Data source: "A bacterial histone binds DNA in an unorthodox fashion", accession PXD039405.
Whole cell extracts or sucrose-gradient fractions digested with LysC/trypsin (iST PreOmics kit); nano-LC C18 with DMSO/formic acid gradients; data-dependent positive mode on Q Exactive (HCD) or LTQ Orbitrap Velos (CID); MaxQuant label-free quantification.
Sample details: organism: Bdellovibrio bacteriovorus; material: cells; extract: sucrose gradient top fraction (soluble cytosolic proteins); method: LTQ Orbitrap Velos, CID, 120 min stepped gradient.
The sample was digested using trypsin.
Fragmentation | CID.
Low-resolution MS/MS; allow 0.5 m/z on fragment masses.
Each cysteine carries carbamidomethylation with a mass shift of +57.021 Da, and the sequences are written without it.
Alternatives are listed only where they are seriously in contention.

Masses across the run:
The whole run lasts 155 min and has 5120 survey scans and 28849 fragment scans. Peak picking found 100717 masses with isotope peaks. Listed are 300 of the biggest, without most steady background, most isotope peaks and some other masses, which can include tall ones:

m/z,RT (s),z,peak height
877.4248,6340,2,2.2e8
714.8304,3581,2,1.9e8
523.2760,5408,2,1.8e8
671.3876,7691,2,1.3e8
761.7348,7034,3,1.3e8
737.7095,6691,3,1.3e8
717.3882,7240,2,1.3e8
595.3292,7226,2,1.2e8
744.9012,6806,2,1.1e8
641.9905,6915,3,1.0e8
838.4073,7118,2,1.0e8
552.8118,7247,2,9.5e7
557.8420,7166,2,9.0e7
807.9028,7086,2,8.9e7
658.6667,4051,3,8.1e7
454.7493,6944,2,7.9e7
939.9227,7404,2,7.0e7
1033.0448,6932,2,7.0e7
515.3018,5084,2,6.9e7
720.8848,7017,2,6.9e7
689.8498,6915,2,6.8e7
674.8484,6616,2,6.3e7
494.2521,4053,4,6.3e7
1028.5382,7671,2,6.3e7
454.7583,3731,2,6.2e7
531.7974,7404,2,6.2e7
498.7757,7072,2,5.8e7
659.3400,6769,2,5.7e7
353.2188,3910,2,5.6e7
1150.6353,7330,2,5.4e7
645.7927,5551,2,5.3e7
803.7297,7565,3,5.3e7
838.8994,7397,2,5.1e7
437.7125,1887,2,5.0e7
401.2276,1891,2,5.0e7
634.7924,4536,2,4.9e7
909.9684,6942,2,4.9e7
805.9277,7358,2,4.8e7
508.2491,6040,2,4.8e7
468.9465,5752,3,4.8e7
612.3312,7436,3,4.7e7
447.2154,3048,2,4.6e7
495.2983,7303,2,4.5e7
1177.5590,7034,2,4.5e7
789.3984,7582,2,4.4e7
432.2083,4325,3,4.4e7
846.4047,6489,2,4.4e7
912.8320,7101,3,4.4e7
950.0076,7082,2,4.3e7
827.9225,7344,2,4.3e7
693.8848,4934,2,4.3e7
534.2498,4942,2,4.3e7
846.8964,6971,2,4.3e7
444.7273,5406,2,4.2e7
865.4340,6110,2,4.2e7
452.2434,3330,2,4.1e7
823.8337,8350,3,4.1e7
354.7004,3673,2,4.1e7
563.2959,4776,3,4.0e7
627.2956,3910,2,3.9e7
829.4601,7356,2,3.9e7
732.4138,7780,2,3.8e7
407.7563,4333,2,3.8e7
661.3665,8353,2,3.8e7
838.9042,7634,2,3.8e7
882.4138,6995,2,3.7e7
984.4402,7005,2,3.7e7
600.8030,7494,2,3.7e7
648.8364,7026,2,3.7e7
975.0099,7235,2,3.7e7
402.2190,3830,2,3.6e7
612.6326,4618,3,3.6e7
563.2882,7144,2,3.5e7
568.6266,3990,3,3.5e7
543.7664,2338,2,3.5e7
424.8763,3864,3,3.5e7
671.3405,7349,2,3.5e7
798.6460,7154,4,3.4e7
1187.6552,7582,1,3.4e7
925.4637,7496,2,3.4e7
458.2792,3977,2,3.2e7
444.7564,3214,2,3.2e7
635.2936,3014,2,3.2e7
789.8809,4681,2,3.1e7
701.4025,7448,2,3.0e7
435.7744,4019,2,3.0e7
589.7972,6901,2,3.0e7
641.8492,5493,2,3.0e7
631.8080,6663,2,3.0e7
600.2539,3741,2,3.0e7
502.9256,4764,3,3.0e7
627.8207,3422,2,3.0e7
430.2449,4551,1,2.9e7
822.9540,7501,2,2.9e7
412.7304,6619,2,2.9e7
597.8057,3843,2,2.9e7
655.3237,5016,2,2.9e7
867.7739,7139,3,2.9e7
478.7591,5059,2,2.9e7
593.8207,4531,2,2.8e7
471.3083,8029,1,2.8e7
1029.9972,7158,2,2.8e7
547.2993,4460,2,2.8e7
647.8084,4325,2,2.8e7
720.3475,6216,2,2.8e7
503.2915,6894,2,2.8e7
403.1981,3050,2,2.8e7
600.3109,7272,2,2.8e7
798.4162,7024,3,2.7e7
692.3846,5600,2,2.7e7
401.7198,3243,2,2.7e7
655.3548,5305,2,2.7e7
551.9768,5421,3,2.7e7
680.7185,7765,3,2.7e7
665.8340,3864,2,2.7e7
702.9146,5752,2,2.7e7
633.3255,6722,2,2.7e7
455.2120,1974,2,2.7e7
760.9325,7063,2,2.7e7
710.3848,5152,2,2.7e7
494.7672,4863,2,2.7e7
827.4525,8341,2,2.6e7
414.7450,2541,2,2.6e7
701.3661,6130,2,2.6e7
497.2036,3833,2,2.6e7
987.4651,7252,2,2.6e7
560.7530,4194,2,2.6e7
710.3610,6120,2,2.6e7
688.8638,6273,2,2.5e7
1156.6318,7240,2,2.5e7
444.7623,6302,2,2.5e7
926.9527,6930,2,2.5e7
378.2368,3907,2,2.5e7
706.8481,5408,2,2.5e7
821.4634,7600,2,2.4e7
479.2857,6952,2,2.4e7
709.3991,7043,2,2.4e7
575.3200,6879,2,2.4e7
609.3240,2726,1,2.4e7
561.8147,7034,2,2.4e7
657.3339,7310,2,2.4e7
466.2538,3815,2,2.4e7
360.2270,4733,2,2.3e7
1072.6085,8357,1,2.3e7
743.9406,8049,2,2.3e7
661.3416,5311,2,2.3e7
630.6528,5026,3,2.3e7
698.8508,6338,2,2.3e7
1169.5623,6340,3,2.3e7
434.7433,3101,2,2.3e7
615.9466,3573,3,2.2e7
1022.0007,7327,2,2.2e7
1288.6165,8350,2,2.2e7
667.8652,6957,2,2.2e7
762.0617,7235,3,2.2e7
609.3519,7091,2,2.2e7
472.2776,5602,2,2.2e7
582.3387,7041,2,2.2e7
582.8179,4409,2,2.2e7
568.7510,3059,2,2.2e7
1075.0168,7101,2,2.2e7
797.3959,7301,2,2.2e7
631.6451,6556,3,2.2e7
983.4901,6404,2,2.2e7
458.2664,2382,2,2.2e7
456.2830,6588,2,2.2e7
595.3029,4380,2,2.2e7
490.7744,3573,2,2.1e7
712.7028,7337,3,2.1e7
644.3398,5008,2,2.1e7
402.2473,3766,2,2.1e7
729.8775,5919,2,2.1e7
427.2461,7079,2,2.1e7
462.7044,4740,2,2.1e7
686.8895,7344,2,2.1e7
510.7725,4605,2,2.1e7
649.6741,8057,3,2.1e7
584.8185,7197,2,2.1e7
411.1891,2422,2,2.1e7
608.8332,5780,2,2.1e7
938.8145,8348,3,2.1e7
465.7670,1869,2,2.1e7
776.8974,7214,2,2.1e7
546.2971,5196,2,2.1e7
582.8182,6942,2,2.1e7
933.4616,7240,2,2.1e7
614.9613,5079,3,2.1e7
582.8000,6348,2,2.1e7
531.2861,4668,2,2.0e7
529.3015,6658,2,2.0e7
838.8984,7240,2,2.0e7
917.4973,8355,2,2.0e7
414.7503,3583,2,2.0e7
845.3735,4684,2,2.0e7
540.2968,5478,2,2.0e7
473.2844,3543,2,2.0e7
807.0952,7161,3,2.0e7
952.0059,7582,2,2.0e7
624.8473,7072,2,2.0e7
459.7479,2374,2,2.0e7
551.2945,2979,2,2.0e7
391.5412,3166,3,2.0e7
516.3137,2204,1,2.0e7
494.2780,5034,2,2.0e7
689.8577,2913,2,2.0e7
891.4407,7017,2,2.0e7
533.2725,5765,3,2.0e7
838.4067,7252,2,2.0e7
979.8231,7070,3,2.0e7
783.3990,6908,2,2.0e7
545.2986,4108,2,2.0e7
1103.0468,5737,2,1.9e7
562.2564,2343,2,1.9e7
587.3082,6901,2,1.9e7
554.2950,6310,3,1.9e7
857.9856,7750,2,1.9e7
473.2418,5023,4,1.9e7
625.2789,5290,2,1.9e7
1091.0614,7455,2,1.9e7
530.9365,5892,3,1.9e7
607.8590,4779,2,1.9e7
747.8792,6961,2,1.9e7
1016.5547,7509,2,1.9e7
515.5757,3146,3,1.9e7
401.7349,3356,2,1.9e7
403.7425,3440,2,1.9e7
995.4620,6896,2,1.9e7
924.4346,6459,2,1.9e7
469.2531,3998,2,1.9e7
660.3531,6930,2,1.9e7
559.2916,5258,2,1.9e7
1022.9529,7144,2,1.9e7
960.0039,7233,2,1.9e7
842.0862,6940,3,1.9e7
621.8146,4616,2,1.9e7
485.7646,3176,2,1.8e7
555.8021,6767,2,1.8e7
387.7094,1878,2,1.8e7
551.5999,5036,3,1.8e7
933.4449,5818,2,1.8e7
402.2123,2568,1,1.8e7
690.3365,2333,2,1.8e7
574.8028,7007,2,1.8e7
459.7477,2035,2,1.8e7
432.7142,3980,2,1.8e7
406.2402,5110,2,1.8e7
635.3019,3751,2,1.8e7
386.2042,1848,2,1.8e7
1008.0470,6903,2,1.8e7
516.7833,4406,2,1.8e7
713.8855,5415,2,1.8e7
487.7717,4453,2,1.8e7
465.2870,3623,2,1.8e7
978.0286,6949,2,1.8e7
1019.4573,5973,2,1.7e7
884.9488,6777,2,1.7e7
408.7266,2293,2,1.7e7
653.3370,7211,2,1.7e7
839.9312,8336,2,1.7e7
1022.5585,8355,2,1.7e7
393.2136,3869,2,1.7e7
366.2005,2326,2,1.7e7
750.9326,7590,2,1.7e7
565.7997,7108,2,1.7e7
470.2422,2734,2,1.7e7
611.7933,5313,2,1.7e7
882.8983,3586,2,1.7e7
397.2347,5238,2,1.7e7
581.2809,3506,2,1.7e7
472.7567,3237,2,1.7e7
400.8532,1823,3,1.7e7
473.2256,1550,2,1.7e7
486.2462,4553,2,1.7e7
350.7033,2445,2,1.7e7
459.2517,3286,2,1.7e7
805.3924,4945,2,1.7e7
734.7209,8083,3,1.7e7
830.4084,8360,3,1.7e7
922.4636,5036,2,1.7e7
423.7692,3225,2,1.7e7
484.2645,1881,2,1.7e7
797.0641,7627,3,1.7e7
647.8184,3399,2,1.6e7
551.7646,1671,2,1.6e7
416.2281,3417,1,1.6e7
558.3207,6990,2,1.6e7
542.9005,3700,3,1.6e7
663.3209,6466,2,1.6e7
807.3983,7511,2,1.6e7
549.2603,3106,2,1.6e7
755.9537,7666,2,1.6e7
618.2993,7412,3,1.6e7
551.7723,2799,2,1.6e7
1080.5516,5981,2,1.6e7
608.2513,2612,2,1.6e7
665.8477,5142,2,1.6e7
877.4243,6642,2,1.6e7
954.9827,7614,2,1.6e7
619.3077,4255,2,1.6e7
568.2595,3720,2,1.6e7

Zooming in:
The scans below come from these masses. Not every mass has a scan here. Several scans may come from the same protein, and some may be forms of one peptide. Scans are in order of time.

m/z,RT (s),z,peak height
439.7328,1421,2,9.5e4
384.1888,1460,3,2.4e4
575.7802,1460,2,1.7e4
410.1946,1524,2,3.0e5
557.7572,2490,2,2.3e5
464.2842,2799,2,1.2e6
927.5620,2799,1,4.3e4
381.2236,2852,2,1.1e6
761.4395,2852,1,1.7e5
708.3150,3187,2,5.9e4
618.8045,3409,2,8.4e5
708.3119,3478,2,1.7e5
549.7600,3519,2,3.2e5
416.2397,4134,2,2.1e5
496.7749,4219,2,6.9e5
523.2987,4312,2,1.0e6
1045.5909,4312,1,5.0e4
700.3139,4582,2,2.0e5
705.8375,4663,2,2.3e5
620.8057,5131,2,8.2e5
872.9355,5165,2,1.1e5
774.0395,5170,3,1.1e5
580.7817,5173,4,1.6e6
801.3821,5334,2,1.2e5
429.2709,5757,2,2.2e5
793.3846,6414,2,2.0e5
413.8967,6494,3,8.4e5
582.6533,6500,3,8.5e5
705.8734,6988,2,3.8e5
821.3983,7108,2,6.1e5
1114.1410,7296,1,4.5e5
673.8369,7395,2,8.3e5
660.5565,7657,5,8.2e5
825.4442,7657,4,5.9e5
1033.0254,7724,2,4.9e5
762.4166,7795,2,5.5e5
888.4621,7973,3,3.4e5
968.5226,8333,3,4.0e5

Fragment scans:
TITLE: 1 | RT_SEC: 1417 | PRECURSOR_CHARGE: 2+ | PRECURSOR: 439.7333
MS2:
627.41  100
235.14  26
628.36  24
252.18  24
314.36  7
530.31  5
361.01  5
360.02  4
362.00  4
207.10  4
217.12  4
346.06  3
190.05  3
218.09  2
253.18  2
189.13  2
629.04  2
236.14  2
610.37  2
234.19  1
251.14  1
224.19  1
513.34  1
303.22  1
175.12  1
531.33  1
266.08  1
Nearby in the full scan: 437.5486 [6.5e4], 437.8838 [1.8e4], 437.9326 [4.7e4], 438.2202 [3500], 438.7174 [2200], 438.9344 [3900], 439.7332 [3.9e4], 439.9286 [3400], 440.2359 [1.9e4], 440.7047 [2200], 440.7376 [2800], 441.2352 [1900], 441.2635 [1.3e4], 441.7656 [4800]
Explained peaks: y1 = 175.12; b2-17 = 235.14; b2 = 252.18; y2 = 303.22; y5^2 = 314.36; y4 = 530.31; y4 iso1 = 531.33; y5 = 627.41; y5 iso1 = 628.36
Sequence: NHPNIQR
How sure: 99%

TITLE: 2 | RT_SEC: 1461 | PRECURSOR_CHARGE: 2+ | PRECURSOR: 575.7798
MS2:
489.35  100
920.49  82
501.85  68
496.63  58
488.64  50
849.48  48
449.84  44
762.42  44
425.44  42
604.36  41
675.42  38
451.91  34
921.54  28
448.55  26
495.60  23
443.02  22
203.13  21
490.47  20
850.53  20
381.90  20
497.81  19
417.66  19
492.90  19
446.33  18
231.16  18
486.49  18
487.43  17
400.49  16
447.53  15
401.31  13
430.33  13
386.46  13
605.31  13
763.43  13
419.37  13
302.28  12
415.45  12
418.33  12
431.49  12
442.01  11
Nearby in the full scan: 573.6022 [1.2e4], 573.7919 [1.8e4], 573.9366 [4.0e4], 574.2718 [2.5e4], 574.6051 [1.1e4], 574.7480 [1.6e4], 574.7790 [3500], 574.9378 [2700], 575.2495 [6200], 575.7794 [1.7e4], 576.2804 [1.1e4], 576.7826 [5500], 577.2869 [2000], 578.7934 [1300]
Explained peaks: a2 = 203.13; b2 = 231.16; b3 = 302.28; y7^2 = 381.90; y8^2 = 425.44; y4 = 489.35; y4 iso1 = 490.47; y5 = 604.36; y5 iso1 = 605.31; y6 = 675.42; y7 = 762.42; y7 iso1 = 763.43; y8 = 849.48; y8 iso1 = 850.53; y9 = 920.49; y9 iso1 = 921.54
Sequence: VMASSADEGRK
How sure: 95%

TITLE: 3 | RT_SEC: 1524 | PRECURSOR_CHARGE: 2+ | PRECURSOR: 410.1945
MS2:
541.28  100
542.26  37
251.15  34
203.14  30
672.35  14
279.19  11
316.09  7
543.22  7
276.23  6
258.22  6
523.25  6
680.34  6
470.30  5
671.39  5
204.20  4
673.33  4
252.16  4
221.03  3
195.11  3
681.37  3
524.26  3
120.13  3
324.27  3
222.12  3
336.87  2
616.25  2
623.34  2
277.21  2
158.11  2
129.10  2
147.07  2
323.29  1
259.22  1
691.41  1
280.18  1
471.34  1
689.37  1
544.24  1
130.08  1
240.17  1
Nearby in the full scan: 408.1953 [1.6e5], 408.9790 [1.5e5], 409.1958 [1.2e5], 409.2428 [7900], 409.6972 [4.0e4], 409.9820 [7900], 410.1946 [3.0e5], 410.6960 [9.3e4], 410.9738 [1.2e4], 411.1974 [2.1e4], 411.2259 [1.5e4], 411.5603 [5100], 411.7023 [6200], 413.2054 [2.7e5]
Explained peaks: y2 = 204.20; a2 = 251.15; b2 = 279.19; y3-17 = 324.27; y6^2 = 336.87; y4 = 470.30; y4 iso1 = 471.34; y5-18 = 523.25; y5 = 541.28; y5 iso1 = 542.26; b5 = 616.25; y6 = 672.35; b6 = 673.33
Sequence: FMAEHGK
How sure: 99%

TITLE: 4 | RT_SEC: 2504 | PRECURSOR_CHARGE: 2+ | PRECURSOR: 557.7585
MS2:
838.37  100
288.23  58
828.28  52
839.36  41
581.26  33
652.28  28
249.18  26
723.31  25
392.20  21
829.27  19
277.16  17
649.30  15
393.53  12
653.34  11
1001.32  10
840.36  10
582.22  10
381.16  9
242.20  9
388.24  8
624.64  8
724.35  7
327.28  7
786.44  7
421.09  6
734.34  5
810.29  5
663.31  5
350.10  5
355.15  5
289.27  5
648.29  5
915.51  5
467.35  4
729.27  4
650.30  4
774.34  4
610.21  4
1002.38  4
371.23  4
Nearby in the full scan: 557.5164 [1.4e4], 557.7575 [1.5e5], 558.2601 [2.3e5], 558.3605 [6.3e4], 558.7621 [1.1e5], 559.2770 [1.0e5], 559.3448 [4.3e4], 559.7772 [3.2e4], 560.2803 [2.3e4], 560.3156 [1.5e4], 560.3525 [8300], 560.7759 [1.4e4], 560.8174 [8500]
Explained peaks: a2 = 249.18; b2 = 277.16; y3 = 381.16; b3 = 392.20; y5 = 581.26; y5 iso1 = 582.22; y6 = 652.28; y6 iso1 = 653.34; b6 = 663.31; y7 = 723.31; y7 iso1 = 724.35; b7 = 734.34; y8 = 838.37; y8 iso1 = 839.36; y9 = 1001.32; y9 iso1 = 1002.38
Sequence: IYDAAEASM(+15.99)K
How sure: 99%

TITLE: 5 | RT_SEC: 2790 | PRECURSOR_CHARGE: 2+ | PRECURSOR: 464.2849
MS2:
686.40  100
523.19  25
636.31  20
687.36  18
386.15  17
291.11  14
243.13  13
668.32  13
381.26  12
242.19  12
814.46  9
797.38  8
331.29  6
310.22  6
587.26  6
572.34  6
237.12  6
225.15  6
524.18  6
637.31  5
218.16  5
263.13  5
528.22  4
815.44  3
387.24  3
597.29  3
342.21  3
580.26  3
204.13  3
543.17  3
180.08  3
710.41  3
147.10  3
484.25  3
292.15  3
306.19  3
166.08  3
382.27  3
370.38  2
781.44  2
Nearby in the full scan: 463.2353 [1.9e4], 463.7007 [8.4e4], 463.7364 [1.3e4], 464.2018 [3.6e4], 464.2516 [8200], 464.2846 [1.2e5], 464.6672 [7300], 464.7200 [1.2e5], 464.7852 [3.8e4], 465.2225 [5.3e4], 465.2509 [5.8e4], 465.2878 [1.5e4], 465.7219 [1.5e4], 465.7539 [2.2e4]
Explained peaks: y1 = 147.10; y2 = 218.16; b2-17 = 225.15; b2 = 242.19; y3 = 331.29; b4 = 484.25; y5 = 572.34; b5-17 = 580.26; b5 = 597.29; y6 = 686.40; y6 iso1 = 687.36; b6 = 710.41; b7 = 781.44; y7-17 = 797.38; y7 = 814.46; y7 iso1 = 815.44
Sequence: IQNQILAK
How sure: 99%

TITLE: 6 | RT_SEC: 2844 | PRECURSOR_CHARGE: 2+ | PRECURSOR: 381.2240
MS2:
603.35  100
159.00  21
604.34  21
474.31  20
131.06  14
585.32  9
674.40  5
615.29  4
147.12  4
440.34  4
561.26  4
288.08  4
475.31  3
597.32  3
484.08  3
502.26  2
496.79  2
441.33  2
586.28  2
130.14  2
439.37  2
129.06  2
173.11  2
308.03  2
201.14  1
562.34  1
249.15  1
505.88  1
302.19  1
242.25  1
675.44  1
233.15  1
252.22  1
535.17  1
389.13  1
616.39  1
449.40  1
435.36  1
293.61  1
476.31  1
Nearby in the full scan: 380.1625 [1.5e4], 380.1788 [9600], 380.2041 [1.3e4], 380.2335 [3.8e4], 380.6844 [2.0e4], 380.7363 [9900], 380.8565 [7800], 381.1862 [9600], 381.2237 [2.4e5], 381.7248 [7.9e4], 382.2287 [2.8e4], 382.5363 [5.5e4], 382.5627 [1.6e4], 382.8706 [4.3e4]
Explained peaks: a2 = 131.06; y1 = 147.12; b2 = 159.00; b3 = 288.08; y4 = 474.31; y4 iso1 = 475.31; b5-18 = 484.08; b5 = 502.26; y5-18 = 585.32; b6-18 = 597.32; y5 = 603.35; y5 iso1 = 604.34; b6 = 615.29; b6 iso1 = 616.39; y6 = 674.40; y6 iso1 = 675.44
Sequence: SAETLLK
How sure: 99%

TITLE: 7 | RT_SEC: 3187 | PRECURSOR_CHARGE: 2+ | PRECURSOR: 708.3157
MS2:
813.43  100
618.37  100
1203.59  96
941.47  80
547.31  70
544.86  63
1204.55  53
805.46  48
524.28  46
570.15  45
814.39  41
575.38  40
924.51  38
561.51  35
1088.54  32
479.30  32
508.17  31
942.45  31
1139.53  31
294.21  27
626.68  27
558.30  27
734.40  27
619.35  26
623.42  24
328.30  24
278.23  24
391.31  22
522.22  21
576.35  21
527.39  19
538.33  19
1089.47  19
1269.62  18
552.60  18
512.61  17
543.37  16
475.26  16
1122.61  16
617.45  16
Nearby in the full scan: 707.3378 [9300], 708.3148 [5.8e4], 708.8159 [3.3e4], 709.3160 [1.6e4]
Explained peaks: y2 = 294.21; b3 = 328.30; b4 = 475.26; y4 = 524.28; y9^2 = 544.86; a5 = 575.38; b6 = 734.40; b7 = 805.46; y7 = 813.43; y7 iso1 = 814.39; y8 = 941.47; y8 iso1 = 942.45; y9 = 1088.54; y9 iso1 = 1089.47; b10 = 1122.61; y10 = 1203.59; y10 iso1 = 1204.55; b11 = 1269.62
Sequence: VLDM(+15.99)QMASTEM(+15.99)K
How sure: 98%

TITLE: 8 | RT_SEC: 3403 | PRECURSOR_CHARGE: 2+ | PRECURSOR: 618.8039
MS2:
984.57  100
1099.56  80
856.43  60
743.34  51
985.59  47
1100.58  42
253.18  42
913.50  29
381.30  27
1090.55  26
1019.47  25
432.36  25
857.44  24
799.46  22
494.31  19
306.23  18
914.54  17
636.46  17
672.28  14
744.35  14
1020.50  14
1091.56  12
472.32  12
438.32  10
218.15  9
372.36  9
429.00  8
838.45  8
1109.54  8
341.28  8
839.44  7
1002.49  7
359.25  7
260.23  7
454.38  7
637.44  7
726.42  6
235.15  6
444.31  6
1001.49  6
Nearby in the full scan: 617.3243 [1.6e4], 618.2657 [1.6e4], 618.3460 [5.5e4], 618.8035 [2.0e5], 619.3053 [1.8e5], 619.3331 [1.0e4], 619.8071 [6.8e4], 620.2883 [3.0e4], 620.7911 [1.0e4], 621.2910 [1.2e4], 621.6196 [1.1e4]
Explained peaks: y2 = 218.15; b2-18 = 235.15; b2 = 253.18; b3-18 = 306.23; b7^2 = 372.36; y3 = 381.30; b8^2 = 429.00; b4 = 438.32; y4 = 494.31; y6 = 636.46; y6 iso1 = 637.44; b6 = 672.28; b7-17 = 726.42; b7 = 743.34; b7 iso1 = 744.35; y7 = 799.46; b8-18 = 838.45; b8 = 856.43; b8 iso1 = 857.44; y8 = 913.50; y8 iso1 = 914.54; y9 = 984.57; y9 iso1 = 985.59; b9-18 = 1001.49; b9-17 = 1002.49; b9 = 1019.47; b9 iso1 = 1020.50; b10 = 1090.55; b10 iso1 = 1091.56; y10 = 1099.56; y10 iso1 = 1100.58
Sequence: HDANYAALYAK
How sure: 99%

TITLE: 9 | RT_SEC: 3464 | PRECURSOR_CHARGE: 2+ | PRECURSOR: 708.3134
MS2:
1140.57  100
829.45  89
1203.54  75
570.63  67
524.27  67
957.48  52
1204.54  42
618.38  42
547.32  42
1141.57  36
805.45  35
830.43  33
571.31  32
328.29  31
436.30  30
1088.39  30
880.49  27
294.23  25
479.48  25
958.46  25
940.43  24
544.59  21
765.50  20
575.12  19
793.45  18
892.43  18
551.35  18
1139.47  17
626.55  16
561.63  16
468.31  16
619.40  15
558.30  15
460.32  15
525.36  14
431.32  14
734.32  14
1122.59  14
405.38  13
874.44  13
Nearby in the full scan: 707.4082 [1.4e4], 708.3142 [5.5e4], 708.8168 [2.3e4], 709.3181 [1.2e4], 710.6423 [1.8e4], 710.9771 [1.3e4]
The same precursor as scan 7, but 5 min later. A modification may sit on another residue here, which would move the fragments between the two sites. Recurring here: that scan's b3, b6, b7, b10, y2, y4, y9 and y10.
Explained peaks: y2 = 294.23; b3 = 328.29; a4 = 431.32; y8^2 = 479.48; y4 = 524.27; y4 iso1 = 525.36; b6 = 734.32; b7 = 805.45; y7 = 829.45; y7 iso1 = 830.43; b8-18 = 874.44; b8 = 892.43; y8-17 = 940.43; y8 = 957.48; y8 iso1 = 958.46; y9 = 1088.39; b10 = 1122.59; y10 = 1203.54; y10 iso1 = 1204.54
Sequence: VLDMQM(+15.99)ASTEM(+15.99)K
How sure: 99%

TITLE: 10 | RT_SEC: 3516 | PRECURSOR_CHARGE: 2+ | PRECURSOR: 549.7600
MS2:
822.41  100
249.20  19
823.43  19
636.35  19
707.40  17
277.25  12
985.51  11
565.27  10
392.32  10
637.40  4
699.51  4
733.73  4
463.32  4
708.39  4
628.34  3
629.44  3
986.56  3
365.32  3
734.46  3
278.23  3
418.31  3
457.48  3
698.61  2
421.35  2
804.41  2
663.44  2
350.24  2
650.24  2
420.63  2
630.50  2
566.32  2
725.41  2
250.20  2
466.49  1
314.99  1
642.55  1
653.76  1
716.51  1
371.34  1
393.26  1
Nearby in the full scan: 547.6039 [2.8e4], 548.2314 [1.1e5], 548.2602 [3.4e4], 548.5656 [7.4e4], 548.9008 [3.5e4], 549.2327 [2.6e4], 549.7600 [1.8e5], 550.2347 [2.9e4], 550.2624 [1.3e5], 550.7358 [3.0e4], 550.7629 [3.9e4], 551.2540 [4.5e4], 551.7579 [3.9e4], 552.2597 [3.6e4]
Against scan 4, this peptide measures about 16.00 Da lighter. Shared peaks include that scan's b2, b3 and b7. Shifted by that mass: that scan's y3 to 365.32, y5 to 565.27, y6 to 636.35, y7 to 707.40, y8 to 822.41.
Explained peaks: a2 = 249.20; b2 = 277.25; y2 = 278.23; y3 = 365.32; b3 = 392.32; b3 iso1 = 393.26; y4-18 = 418.31; b4 = 463.32; y5 = 565.27; y5 iso1 = 566.32; y6 = 636.35; y6 iso1 = 637.40; y7 = 707.40; y7 iso1 = 708.39; b7 = 734.46; y8-18 = 804.41; y8 = 822.41; y8 iso1 = 823.43; y9 = 985.51; y9 iso1 = 986.56
Sequence: IYDAAEASMK
How sure: 99%

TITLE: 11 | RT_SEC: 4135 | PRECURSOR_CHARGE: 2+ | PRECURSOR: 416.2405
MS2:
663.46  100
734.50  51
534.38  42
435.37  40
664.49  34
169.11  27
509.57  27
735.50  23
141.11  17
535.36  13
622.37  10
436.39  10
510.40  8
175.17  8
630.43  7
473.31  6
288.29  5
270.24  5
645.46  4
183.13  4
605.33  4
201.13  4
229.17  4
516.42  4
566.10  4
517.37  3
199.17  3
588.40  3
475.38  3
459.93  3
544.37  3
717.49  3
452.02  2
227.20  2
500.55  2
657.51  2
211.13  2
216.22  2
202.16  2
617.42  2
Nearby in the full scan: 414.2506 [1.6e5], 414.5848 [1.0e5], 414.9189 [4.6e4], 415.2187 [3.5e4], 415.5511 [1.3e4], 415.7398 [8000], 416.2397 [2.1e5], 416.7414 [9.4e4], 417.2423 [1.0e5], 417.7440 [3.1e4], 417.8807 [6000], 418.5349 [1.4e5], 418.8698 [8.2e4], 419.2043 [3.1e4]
Explained peaks: a2 = 141.11; b2 = 169.11; y1 = 175.17; y2 = 288.29; y3 = 435.37; y3 iso1 = 436.39; y4 = 534.38; y4 iso1 = 535.36; b5 = 544.37; y5-18 = 645.46; b6 = 657.51; y5 = 663.46; y5 iso1 = 664.49; y6-17 = 717.49; y6 = 734.50; y6 iso1 = 735.50
Sequence: PAEVFLR
How sure: 99%

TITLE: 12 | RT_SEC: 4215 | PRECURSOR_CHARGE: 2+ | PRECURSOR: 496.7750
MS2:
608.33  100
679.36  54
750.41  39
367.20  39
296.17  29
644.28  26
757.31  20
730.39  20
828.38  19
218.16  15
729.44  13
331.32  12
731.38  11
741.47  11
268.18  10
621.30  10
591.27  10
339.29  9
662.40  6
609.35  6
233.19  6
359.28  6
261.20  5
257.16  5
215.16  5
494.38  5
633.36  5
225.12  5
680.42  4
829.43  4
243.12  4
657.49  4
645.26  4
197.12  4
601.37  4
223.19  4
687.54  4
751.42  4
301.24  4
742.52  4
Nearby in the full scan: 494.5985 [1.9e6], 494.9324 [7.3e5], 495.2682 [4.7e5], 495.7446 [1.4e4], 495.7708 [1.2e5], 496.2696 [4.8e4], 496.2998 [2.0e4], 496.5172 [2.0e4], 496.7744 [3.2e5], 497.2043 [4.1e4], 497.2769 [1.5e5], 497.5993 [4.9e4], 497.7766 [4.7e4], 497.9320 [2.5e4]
Explained peaks: a2 = 215.16; y2 = 218.16; b2-18 = 225.12; b2 = 243.12; b3-18 = 296.17; y3 = 331.32; b4-18 = 367.20; y4 = 494.38; y5-17 = 591.27; y5 = 608.33; y5 iso1 = 609.35; b6-18 = 644.28; y6 = 679.36; y6 iso1 = 680.42; y7 = 750.41; y7 iso1 = 751.42; b7-18 = 757.31; b8-18 = 828.38
Sequence: ELAANYLAK
How sure: 99%

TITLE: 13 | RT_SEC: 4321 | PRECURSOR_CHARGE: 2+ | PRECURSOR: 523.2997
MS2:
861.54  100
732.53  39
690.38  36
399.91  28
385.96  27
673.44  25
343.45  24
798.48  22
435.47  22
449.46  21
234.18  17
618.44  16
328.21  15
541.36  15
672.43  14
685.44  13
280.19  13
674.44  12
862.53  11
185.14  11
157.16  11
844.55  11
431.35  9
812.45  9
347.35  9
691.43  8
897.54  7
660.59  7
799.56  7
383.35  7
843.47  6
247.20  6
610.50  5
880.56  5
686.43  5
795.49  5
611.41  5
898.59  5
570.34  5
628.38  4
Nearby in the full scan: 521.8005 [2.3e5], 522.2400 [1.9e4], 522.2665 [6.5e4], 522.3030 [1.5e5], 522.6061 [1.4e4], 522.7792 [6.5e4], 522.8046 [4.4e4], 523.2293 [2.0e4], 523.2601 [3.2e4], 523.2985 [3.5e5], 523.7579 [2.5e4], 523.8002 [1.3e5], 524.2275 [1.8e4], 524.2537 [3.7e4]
Explained peaks: a2 = 157.16; b2 = 185.14; y2 = 234.18; y3 = 347.35; y8^2 = 431.35; b5 = 541.36; b6-18 = 610.50; y6 = 618.44; b6 = 628.38; y7 = 732.53; b8-17 = 795.49; b8 = 812.45; y8-18 = 843.47; y8-17 = 844.55; y8 = 861.54; y8 iso1 = 862.53
Sequence: AIENLSAISK
How sure: 99%

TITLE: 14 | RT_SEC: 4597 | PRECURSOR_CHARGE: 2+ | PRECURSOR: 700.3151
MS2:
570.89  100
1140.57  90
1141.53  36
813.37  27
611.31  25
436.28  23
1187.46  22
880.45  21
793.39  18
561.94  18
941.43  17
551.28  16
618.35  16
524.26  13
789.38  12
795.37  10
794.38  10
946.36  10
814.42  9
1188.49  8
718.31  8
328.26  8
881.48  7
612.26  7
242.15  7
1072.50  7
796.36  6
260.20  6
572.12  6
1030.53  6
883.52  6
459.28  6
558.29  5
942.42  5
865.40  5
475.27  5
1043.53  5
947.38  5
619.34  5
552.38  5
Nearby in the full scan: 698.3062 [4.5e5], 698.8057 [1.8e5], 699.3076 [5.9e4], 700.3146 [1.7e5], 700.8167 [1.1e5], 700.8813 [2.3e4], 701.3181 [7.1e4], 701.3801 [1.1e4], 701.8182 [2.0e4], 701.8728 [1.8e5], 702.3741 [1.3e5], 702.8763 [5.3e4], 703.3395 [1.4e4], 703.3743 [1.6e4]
Against scan 9, this peptide measures about 16.00 Da lighter. Recurring here: that scan's b3 and y4. Moved by the same mass: that scan's b6 to 718.31, b7 to 789.38, y7 to 813.37, y8 to 941.43, y9 to 1072.50.
Explained peaks: b3 = 328.26; b4 = 459.28; y4 = 524.26; y5 = 611.31; y5 iso1 = 612.26; b6 = 718.31; b7 = 789.38; y7-18 = 795.37; y7 = 813.37; y7 iso1 = 814.42; y8 = 941.43; y8 iso1 = 942.42; y9 = 1072.50; y10 = 1187.46; y10 iso1 = 1188.49
Sequence: VLDMQMASTEM(+15.99)K
How sure: 99%

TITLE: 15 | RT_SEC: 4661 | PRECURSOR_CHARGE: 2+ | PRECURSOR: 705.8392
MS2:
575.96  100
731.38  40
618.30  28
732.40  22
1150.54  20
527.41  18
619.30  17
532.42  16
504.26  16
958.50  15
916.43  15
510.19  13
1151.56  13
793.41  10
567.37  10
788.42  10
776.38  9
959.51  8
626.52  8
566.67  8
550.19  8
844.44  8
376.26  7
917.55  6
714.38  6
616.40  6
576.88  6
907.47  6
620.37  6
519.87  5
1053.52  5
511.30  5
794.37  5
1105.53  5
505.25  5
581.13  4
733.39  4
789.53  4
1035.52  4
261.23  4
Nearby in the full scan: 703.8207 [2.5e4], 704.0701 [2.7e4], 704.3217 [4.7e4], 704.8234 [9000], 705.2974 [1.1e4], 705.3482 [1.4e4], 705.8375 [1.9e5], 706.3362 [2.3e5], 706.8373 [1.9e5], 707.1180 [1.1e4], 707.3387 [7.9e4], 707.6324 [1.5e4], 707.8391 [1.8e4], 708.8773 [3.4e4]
Explained peaks: y2 = 261.23; y3 = 376.26; y5 = 504.26; y5 iso1 = 505.25; b5-17 = 550.19; b5 = 567.37; y6 = 618.30; y7-17 = 714.38; y7 = 731.38; y7 iso1 = 732.40; b7-17 = 776.38; b7 = 793.41; b7 iso1 = 794.37; y8 = 844.44; b8 = 907.47; y9 = 958.50; y9 iso1 = 959.51; b10 = 1035.52; y10 = 1105.53; b11 = 1150.54; b11 iso1 = 1151.56
Sequence: AAYM(+15.99)NILNGADNK
How sure: 99%

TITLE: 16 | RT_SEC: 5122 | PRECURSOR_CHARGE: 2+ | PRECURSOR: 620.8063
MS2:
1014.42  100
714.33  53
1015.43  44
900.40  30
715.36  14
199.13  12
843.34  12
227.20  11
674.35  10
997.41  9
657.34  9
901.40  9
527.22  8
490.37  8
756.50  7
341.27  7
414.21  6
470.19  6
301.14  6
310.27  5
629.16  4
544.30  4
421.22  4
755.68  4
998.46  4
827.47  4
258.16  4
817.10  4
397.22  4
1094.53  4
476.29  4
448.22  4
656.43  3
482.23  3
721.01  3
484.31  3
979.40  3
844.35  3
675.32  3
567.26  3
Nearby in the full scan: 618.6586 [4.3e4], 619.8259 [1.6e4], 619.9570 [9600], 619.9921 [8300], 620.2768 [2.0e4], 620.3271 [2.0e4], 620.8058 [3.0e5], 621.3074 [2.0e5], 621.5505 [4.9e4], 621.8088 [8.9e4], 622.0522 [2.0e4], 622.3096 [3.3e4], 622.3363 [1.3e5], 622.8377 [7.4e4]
Explained peaks: a2 = 199.13; b2 = 227.20; y2 = 310.27; b3 = 341.27; y3 = 470.19; b5 = 527.22; y4 = 567.26; b6-18 = 656.43; b6-17 = 657.34; b6 = 674.35; b6 iso1 = 675.32; y5 = 714.33; y5 iso1 = 715.36; y6 = 843.34; y6 iso1 = 844.35; y7 = 900.40; y7 iso1 = 901.40; y8-17 = 997.41; y8-17 iso1 = 998.46; y8 = 1014.42; y8 iso1 = 1015.43; b9 = 1094.53
Sequence: IINGEFPCYK
How sure: 99%

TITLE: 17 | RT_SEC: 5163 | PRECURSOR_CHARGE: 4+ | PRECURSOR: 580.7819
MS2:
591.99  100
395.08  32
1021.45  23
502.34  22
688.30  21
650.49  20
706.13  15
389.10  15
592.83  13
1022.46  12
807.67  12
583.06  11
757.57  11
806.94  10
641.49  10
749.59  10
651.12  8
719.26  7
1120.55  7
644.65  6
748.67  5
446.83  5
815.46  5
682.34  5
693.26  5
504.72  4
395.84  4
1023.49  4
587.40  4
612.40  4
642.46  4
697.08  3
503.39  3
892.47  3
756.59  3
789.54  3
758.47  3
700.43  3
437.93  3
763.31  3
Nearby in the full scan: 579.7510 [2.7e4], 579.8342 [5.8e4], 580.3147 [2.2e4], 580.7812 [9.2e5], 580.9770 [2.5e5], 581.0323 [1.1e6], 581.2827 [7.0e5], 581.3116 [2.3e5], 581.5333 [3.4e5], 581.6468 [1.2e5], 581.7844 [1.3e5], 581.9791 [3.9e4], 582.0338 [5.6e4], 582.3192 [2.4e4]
Explained peaks: y10^3 = 395.08; y10-18^2 = 583.06; y5-18 = 587.40; y10^2 = 591.99; y11^2 = 641.49; y16^3 = 650.49; y17^3 = 688.30; y12^2 = 706.13; y13^2 = 756.59; b7-18 = 892.47; b8-18 = 1021.45; b8-18 iso1 = 1022.46; b9-18 = 1120.55
Sequence: EEINHWTEVPSETYAHLHK
How sure: 90%

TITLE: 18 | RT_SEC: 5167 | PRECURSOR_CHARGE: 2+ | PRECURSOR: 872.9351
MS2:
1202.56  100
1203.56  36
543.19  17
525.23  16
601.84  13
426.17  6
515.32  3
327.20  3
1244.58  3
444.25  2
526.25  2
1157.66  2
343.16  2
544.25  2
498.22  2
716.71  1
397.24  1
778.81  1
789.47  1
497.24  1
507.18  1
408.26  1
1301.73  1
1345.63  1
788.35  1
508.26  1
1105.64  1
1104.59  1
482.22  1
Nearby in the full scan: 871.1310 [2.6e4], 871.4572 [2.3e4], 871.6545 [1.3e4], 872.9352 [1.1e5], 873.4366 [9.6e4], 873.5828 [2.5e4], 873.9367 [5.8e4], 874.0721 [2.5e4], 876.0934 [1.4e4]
Explained peaks: b3 = 343.16; b4-18 = 426.17; b4 = 444.25; b5-18 = 525.23; b5 = 543.19; b5 iso1 = 544.25; y11^2 = 601.84; y11 = 1202.56; y11 iso1 = 1203.56
Sequence: VDQTVPPMAQYPAAEK
How sure: 90%

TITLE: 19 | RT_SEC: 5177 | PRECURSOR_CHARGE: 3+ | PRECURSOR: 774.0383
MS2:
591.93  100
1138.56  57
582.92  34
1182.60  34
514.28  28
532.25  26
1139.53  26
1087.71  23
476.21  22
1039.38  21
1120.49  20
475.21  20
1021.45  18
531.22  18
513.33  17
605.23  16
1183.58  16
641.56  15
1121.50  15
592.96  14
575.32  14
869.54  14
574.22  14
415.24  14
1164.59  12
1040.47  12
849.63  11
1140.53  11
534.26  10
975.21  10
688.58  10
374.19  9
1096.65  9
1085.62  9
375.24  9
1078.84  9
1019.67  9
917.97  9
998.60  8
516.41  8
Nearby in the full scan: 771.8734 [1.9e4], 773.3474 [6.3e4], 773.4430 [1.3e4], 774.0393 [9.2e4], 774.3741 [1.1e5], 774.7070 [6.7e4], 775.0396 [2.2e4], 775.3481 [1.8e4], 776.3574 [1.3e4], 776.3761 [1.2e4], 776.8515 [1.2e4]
Explained peaks: y4-18 = 516.41; y4 = 534.26; y10-18^2 = 582.92; y10^2 = 591.93; y5 or b5-18 = 605.23; y11^2 = 641.56; y14^2 or b14-18^2 = 849.63; y7 = 869.54; y15^2 = 917.97; y16^2 = 975.21; y8 = 998.60; b8-18 = 1021.45; b8 = 1039.38; b8 iso1 = 1040.47; y9 = 1085.62; b18^2 = 1087.71; b9-18 = 1120.49; b9-18 iso1 = 1121.50; b9 = 1138.56; b9 iso1 = 1139.53; y10 = 1182.60; y10 iso1 = 1183.58
Sequence: EEINHWTEVPSETYAHLHK
How sure: 99%

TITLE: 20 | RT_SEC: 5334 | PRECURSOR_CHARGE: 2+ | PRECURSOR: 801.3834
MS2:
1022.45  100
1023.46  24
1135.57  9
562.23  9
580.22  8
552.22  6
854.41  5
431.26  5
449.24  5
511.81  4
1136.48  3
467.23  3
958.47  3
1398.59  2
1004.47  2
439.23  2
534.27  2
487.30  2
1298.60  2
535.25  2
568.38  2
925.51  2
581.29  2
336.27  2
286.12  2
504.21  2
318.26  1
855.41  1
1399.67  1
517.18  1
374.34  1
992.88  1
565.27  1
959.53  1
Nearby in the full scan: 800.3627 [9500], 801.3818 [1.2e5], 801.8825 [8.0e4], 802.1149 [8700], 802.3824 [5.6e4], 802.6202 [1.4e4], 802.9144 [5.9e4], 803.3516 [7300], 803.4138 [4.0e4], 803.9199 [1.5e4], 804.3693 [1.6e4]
Explained peaks: b3-18 = 286.12; a4 = 439.23; b4-18 = 449.24; b4 = 467.23; y10^2 = 511.81; a5 = 552.22; b5-18 = 562.23; y5 = 565.27; b5 = 580.22; b5 iso1 = 581.29; y8 = 854.41; y8 iso1 = 855.41; y10-18 = 1004.47; y10 = 1022.45; y10 iso1 = 1023.46; y11 = 1135.57; y11 iso1 = 1136.48; y12 = 1298.60; b13 = 1398.59; b13 iso1 = 1399.67
Sequence: MTAYLPASSDM(+15.99)TIGK
How sure: 99%

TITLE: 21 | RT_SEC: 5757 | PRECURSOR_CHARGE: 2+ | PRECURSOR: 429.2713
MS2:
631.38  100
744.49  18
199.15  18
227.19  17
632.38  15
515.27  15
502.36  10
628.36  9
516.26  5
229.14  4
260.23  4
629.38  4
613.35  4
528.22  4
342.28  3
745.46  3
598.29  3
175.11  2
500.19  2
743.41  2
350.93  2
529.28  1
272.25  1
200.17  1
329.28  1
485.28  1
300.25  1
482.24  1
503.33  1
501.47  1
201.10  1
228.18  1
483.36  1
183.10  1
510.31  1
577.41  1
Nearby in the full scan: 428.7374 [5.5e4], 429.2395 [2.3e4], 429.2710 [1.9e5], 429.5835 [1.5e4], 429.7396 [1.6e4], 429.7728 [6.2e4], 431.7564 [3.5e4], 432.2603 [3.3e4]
Explained peaks: a2 = 199.15; b2 = 227.19; y2 = 260.23; y4 = 502.36; y4 iso1 = 503.33; b5 = 598.29; y5-18 = 613.35; y5 = 631.38; y5 iso1 = 632.38; y6 = 744.49; y6 iso1 = 745.46
Sequence: ILEIELK
How sure: 95%

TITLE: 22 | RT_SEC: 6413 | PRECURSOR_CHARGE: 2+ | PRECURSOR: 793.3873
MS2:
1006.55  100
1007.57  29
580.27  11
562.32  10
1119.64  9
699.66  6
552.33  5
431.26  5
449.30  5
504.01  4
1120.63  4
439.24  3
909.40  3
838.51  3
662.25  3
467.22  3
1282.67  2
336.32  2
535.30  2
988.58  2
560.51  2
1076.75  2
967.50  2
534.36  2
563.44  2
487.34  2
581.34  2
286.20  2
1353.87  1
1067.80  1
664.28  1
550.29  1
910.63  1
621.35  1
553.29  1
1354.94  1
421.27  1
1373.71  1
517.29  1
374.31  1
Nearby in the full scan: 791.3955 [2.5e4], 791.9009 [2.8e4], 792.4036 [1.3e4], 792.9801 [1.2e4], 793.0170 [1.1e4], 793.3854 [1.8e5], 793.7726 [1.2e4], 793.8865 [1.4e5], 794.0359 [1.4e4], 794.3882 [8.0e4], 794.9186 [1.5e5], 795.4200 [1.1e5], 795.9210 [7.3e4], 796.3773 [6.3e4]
Compared with scan 20, this peptide measures about 15.99 Da lighter. Shared peaks include that scan's b4 and b5. Moved by the same mass, divided by the ion's charge: that scan's y8 to 838.51, y10 to 1006.55, y10^2 to 504.01, y11 to 1119.64, y12 to 1282.67.
Explained peaks: b3-18 = 286.20; a4 = 439.24; b4-18 = 449.30; b4 = 467.22; y10^2 = 504.01; a5 = 552.33; b5-18 = 562.32; b5-18 iso1 = 563.44; b5 = 580.27; b5 iso1 = 581.34; y8 = 838.51; y9 = 909.40; y10 = 1006.55; y10 iso1 = 1007.57; y11 = 1119.64; y11 iso1 = 1120.63; y12 = 1282.67
Sequence: MTAYLPASSDMTIGK
How sure: 99%

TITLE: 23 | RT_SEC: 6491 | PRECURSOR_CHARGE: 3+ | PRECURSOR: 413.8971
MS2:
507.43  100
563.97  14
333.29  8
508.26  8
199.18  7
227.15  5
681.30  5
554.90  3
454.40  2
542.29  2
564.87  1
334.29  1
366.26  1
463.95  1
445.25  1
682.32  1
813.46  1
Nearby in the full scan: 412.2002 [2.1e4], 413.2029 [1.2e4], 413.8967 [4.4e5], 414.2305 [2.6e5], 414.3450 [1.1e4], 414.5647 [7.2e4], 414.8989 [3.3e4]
Explained peaks: a2 = 199.18; b2 = 227.15; y2 = 333.29; b8^2 = 454.40; y8^2 = 507.43; b5 = 542.29; y9-18^2 = 554.90; y9^2 = 563.97; y5-17 = 681.30; y5-17 iso1 = 682.32; y6 = 813.46
Sequence: IISLDIHDWK
How sure: 99%

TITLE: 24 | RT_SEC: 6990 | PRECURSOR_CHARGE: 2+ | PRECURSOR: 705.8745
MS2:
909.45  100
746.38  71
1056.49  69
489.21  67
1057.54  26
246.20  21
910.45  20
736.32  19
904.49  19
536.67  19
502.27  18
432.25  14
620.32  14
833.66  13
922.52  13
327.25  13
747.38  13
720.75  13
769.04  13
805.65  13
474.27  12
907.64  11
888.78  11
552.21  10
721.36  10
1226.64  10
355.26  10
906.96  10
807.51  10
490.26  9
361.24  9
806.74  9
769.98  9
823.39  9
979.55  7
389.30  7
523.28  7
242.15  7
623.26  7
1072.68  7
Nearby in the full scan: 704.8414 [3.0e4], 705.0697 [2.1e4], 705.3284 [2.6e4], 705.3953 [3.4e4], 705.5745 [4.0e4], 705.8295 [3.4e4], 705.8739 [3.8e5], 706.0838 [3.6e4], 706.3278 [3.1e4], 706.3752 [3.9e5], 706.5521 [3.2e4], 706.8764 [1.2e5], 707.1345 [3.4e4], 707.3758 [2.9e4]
Explained peaks: b3 = 242.15; y2 = 246.20; a4 = 327.25; b4 = 355.26; y3 = 361.24; y4 = 432.25; a5 = 474.27; y5 = 489.21; y5 iso1 = 490.26; b5 = 502.27; b7 = 736.32; y8 = 746.38; y8 iso1 = 747.38; b8 = 823.39; b9-18 = 904.49; y9 = 909.45; y9 iso1 = 910.45; b9 = 922.52; b10 = 979.55; y10 = 1056.49; y10 iso1 = 1057.54; y12 = 1226.64
Sequence: ALGLFYASVGADAR
How sure: 99%

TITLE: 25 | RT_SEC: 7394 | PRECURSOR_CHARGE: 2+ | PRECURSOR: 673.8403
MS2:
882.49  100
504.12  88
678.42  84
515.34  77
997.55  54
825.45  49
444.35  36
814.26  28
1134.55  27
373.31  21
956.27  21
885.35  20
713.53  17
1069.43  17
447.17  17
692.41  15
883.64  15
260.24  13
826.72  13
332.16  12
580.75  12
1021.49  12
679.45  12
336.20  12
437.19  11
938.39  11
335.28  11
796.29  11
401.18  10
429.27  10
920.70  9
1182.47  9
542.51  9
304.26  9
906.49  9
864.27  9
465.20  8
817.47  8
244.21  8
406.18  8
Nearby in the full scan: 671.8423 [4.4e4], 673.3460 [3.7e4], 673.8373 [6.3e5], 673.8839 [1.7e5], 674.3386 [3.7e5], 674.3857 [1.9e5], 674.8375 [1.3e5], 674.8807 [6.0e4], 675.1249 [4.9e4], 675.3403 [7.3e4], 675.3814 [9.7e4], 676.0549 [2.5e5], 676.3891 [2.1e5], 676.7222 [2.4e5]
Explained peaks: y2 = 260.24; b3-18 = 332.16; y3 = 373.31; a4 = 437.19; y4 = 444.35; b4-18 = 447.17; b4 = 465.20; b5-18 = 504.12; y5 = 515.34; y10^2 = 580.75; y6 = 678.42; y6 iso1 = 679.45; b7-18 = 814.26; y7 = 825.45; y8 = 882.49; y8 iso1 = 883.64; b8-18 = 885.35; y9 = 997.55; b10-18 = 1069.43; b11-18 = 1182.47
Sequence: EGYDGFYAALLK
How sure: 99%

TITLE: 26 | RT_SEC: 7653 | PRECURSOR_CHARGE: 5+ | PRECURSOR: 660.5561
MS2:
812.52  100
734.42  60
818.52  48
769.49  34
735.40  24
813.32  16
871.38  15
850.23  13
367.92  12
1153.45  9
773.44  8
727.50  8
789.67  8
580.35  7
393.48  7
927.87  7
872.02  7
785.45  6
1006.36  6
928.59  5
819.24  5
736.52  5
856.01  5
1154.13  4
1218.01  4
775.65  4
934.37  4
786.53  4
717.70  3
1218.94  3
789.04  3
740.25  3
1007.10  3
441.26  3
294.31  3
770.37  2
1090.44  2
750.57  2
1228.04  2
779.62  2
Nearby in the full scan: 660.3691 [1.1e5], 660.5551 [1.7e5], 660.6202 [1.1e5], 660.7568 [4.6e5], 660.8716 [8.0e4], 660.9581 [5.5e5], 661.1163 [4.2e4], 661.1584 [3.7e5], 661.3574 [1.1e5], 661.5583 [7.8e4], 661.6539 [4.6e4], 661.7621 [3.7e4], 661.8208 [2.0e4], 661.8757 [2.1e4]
Explained peaks: y2 = 294.31; y6^2 = 367.92; y6 = 734.42; y6 iso1 = 735.40; b22^3 = 818.52; b23-17^3 or b23-18^3 = 850.23; y8 = 934.37; b18^2 = 1006.36; b20^2 = 1090.44
Sequence: VGQIVAGFEVPHYHLHLIPAWSIPDLDFK
How sure: 60%

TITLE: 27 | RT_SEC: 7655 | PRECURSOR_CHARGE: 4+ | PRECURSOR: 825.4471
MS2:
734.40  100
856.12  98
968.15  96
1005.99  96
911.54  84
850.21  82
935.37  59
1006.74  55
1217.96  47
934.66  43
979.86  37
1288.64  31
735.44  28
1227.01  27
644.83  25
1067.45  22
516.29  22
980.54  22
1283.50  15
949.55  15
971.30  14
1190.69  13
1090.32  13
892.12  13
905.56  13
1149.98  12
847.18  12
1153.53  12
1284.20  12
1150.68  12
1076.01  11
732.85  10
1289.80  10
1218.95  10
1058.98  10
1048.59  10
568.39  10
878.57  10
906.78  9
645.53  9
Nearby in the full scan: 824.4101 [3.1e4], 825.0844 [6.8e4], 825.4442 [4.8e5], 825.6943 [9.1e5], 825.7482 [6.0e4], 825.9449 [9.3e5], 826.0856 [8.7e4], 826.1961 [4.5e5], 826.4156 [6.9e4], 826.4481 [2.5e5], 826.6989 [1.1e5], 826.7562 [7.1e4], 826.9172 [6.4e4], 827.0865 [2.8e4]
Explained peaks: b6 = 568.39; y11^2 = 644.83; y6 = 734.40; y6 iso1 = 735.44; b23^3 = 856.12; y23^3 = 911.54; y8 = 934.66; b17^2 = 949.55; y25^3 = 968.15; b18^2 or y26^3 = 1005.99; y27^3 = 1048.59; y28^3 = 1067.45; b20^2 = 1090.32; y19^2 = 1149.98; y20-18^2 = 1190.69; b22^2 = 1227.01; b23^2 = 1283.50; y11 = 1288.64; y11 iso1 = 1289.80
Sequence: VGQIVAGFEVPHYHLHLIPAWSIPDLDFK
How sure: 90%

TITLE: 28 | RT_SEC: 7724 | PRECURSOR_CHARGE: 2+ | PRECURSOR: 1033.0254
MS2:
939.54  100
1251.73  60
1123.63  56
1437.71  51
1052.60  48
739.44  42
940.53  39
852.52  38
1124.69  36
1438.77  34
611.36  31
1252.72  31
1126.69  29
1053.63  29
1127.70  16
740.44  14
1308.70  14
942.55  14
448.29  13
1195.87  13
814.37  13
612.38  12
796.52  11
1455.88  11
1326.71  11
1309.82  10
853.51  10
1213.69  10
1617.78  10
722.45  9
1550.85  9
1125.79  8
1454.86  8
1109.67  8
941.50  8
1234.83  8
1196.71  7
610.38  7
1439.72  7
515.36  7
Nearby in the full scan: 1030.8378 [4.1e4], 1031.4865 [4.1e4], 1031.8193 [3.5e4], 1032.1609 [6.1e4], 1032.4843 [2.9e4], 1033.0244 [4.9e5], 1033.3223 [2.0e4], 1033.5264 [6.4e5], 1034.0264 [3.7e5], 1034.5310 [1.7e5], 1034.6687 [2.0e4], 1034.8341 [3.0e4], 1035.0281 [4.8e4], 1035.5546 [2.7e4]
Explained peaks: y4 = 448.29; b5 = 515.36; b6-18 = 610.38; y5 = 611.36; y5 iso1 = 612.38; y6-17 = 722.45; y6 = 739.44; y6 iso1 = 740.44; b7-18 = 796.52; b7 = 814.37; y7 = 852.52; y7 iso1 = 853.51; y8 = 939.54; y8 iso1 = 940.53; b8 = 942.55; y9 = 1052.60; y9 iso1 = 1053.63; b10-17 = 1109.67; y10 = 1123.63; y10 iso1 = 1124.69; b10 = 1126.69; b10 iso1 = 1127.70; b11 = 1213.69; y11-17 = 1234.83; y11 = 1251.73; y11 iso1 = 1252.72; b12-18 = 1308.70; b12-18 iso1 = 1309.82; b12 = 1326.71; y12 = 1437.71; y12 iso1 = 1438.77; b13 = 1454.86; y13 = 1550.85; b14 = 1617.78
Sequence: LSQDALWQALSLQYSEGR
How sure: 99%

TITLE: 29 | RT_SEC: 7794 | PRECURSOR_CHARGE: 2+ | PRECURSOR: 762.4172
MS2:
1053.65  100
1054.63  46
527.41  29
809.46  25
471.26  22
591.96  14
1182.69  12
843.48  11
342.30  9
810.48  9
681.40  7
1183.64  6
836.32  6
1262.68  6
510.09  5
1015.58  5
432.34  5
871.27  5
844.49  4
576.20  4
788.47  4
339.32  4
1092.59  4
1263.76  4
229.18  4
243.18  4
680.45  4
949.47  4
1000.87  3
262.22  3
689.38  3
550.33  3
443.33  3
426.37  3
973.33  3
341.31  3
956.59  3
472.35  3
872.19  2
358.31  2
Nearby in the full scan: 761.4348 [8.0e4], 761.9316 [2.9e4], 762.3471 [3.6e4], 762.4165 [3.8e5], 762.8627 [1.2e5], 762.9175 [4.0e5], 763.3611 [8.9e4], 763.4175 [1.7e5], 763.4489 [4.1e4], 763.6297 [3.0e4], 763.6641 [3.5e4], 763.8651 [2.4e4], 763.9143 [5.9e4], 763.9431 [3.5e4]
Explained peaks: b2 = 229.18; y2 = 262.22; b3 = 342.30; y4 = 432.34; a4 = 443.33; b4 = 471.26; b4 iso1 = 472.35; y9^2 = 527.41; b5-18 = 550.33; y10^2 = 591.96; b6 = 681.40; b7 = 809.46; b7 iso1 = 810.48; y7 = 843.48; y7 iso1 = 844.49; y8 = 956.59; y9 = 1053.65; y9 iso1 = 1054.63; b9 = 1092.59; y10 = 1182.69; y10 iso1 = 1183.64; b11 = 1262.68; b11 iso1 = 1263.76
Sequence: DLLEPLQPWGISR
How sure: 99%

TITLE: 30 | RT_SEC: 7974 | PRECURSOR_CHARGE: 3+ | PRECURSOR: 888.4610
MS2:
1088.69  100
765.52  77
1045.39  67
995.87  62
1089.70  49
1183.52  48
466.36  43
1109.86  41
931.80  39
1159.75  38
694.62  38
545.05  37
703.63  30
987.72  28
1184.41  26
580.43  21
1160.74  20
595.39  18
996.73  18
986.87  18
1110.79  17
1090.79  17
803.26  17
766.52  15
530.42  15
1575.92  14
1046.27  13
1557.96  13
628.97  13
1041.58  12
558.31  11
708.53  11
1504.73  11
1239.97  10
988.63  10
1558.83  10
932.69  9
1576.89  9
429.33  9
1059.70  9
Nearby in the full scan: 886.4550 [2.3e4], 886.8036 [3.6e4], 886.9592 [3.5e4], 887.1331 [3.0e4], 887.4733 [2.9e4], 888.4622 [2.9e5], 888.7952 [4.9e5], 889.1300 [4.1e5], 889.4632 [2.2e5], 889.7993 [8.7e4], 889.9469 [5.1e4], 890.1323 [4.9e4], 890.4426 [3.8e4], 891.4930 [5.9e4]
Explained peaks: b4-17 = 429.33; y4 = 466.36; y10^2 = 545.05; b5-17 = 558.31; y11^2 = 580.43; y5 = 595.39; b12-18^2 = 628.97; b13-18^2 = 694.62; b13^2 = 703.63; y6 = 708.53; y7 = 765.52; y7 iso1 = 766.52; y15^2 = 803.26; y18^2 = 931.80; y19^2 = 995.87; b10-18 = 1041.58; y20^2 = 1045.39; b10 = 1059.70; y10 = 1088.69; y10 iso1 = 1089.70; y21^2 = 1109.86; y11 = 1159.75; y11 iso1 = 1160.74; y22^2 = 1183.52; y23^2 = 1239.97; b14 = 1504.73; b15 = 1575.92; b15 iso1 = 1576.89
Sequence: QGLFEVQDAASQMVAPLLGIEPGHR
How sure: 99%

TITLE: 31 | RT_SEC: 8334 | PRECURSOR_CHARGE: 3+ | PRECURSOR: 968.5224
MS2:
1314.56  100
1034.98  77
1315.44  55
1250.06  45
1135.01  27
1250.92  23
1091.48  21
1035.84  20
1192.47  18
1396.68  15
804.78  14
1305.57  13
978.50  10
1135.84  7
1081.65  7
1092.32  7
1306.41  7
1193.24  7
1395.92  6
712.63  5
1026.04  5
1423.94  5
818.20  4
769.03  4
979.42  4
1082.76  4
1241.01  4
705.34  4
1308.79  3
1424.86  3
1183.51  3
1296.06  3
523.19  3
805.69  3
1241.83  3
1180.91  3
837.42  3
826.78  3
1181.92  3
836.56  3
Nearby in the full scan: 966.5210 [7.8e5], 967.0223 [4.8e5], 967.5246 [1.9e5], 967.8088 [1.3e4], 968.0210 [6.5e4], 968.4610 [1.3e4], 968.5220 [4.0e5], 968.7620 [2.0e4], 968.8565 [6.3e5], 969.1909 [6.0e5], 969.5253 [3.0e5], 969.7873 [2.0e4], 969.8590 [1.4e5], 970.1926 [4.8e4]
Explained peaks: b6-18 = 705.34; y13^2 = 712.63; y14^2 = 769.03; y15^2 = 804.78; y8-17 = 837.42; y18^2 = 978.50; y19^2 = 1034.98; y10 = 1081.65; y10 iso1 = 1082.76; y20^2 = 1091.48; y21^2 = 1135.01; b10 = 1183.51; y22^2 = 1192.47; y23^2 = 1250.06; y24-18^2 or y24-17^2 = 1305.57; y12 = 1308.79; y24^2 = 1314.56; y25^2 = 1395.92; y13 = 1423.94; y13 iso1 = 1424.86
Sequence: IYEDDSILSFLALDQVNLGHTLVISK
How sure: 99%

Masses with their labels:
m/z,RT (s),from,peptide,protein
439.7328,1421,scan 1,NHPNIQR,Heptosyltransferase (Q6MKM2)
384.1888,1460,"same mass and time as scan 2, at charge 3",VMASSADEGRK,agmU
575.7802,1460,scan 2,VMASSADEGRK,agmU
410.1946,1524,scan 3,FMAEHGK,sun
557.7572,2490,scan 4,IYDAAEASM(+15.99)K,agmU
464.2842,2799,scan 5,IQNQILAK,agmU
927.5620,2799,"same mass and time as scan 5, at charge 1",IQNQILAK,agmU
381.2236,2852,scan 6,SAETLLK,agmU
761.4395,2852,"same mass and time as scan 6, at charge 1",SAETLLK,agmU
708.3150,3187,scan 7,VLDM(+15.99)QMASTEM(+15.99)K,agmU
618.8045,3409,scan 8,HDANYAALYAK,agmU
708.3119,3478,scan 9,VLDMQM(+15.99)ASTEM(+15.99)K,agmU
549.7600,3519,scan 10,IYDAAEASMK,agmU
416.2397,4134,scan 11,PAEVFLR,sun
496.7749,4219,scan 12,ELAANYLAK,agmU
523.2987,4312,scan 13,AIENLSAISK,agmU
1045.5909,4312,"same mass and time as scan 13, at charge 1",AIENLSAISK,agmU
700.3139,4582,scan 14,VLDMQMASTEM(+15.99)K,agmU
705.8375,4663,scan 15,AAYM(+15.99)NILNGADNK,agmU
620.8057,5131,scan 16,IINGEFPCYK,HIT family hydrolases (Q6MQA8)
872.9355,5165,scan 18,VDQTVPPMAQYPAAEK,agmU
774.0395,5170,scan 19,EEINHWTEVPSETYAHLHK,HIT family hydrolases (Q6MQA8)
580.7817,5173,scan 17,EEINHWTEVPSETYAHLHK,HIT family hydrolases (Q6MQA8)
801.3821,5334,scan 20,MTAYLPASSDM(+15.99)TIGK,agmU
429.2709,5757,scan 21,ILEIELK,Heptosyltransferase (Q6MKM2)
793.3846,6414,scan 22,MTAYLPASSDMTIGK,agmU
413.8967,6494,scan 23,IISLDIHDWK,sun
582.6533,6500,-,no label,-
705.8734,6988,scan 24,ALGLFYASVGADAR,agmU
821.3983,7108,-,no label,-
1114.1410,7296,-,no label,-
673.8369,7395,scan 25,EGYDGFYAALLK,sun
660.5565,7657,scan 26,VGQIVAGFEVPHYHLHLIPAWSIPDLDFK (uncertain),"HIT family hydrolases (Q6MQA8), if the peptide is right"
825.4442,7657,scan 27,VGQIVAGFEVPHYHLHLIPAWSIPDLDFK,HIT family hydrolases (Q6MQA8)
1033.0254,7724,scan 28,LSQDALWQALSLQYSEGR,agmU
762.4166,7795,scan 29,DLLEPLQPWGISR,Heptosyltransferase (Q6MKM2)
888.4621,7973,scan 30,QGLFEVQDAASQMVAPLLGIEPGHR,sun
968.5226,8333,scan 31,IYEDDSILSFLALDQVNLGHTLVISK,HIT family hydrolases (Q6MQA8)

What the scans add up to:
- Scans 1, 21 and 29: 3 peptides of Heptosyltransferase (Bd2366, Q6MKM2). These scans cover residues 55-61, 147-159 and 299-305 of its 348 residues.
- Scans 2, 4, 5, 6, 7, 8, 9, 10, 12, 13, 14, 15, 18, 20, 22, 24 and 28: 13 peptides of Adventurous gliding motility protein U (agmU, Q6MMZ1). These scans cover residues 470-480, 498-506, 579-589, 632-659, 690-696, 727-739, 764-771, 951-981, 1039-1052, 1099-1110 and 1126-1135 of its 1237 residues.
- Scans 3, 11, 23, 25 and 30: 5 peptides of Putative sun protein (sun, Q6MNX6). These scans cover residues 141-147, 196-220, 245-254, 361-367 and 382-393 of its 395 residues.
- Scans 16, 17, 19, 27 and 31: 4 peptides of HIT family hydrolases (Bd0570, Q6MQA8). These scans cover residues 8-62 and 80-108 of its 133 residues. Scan 26 may belong here too.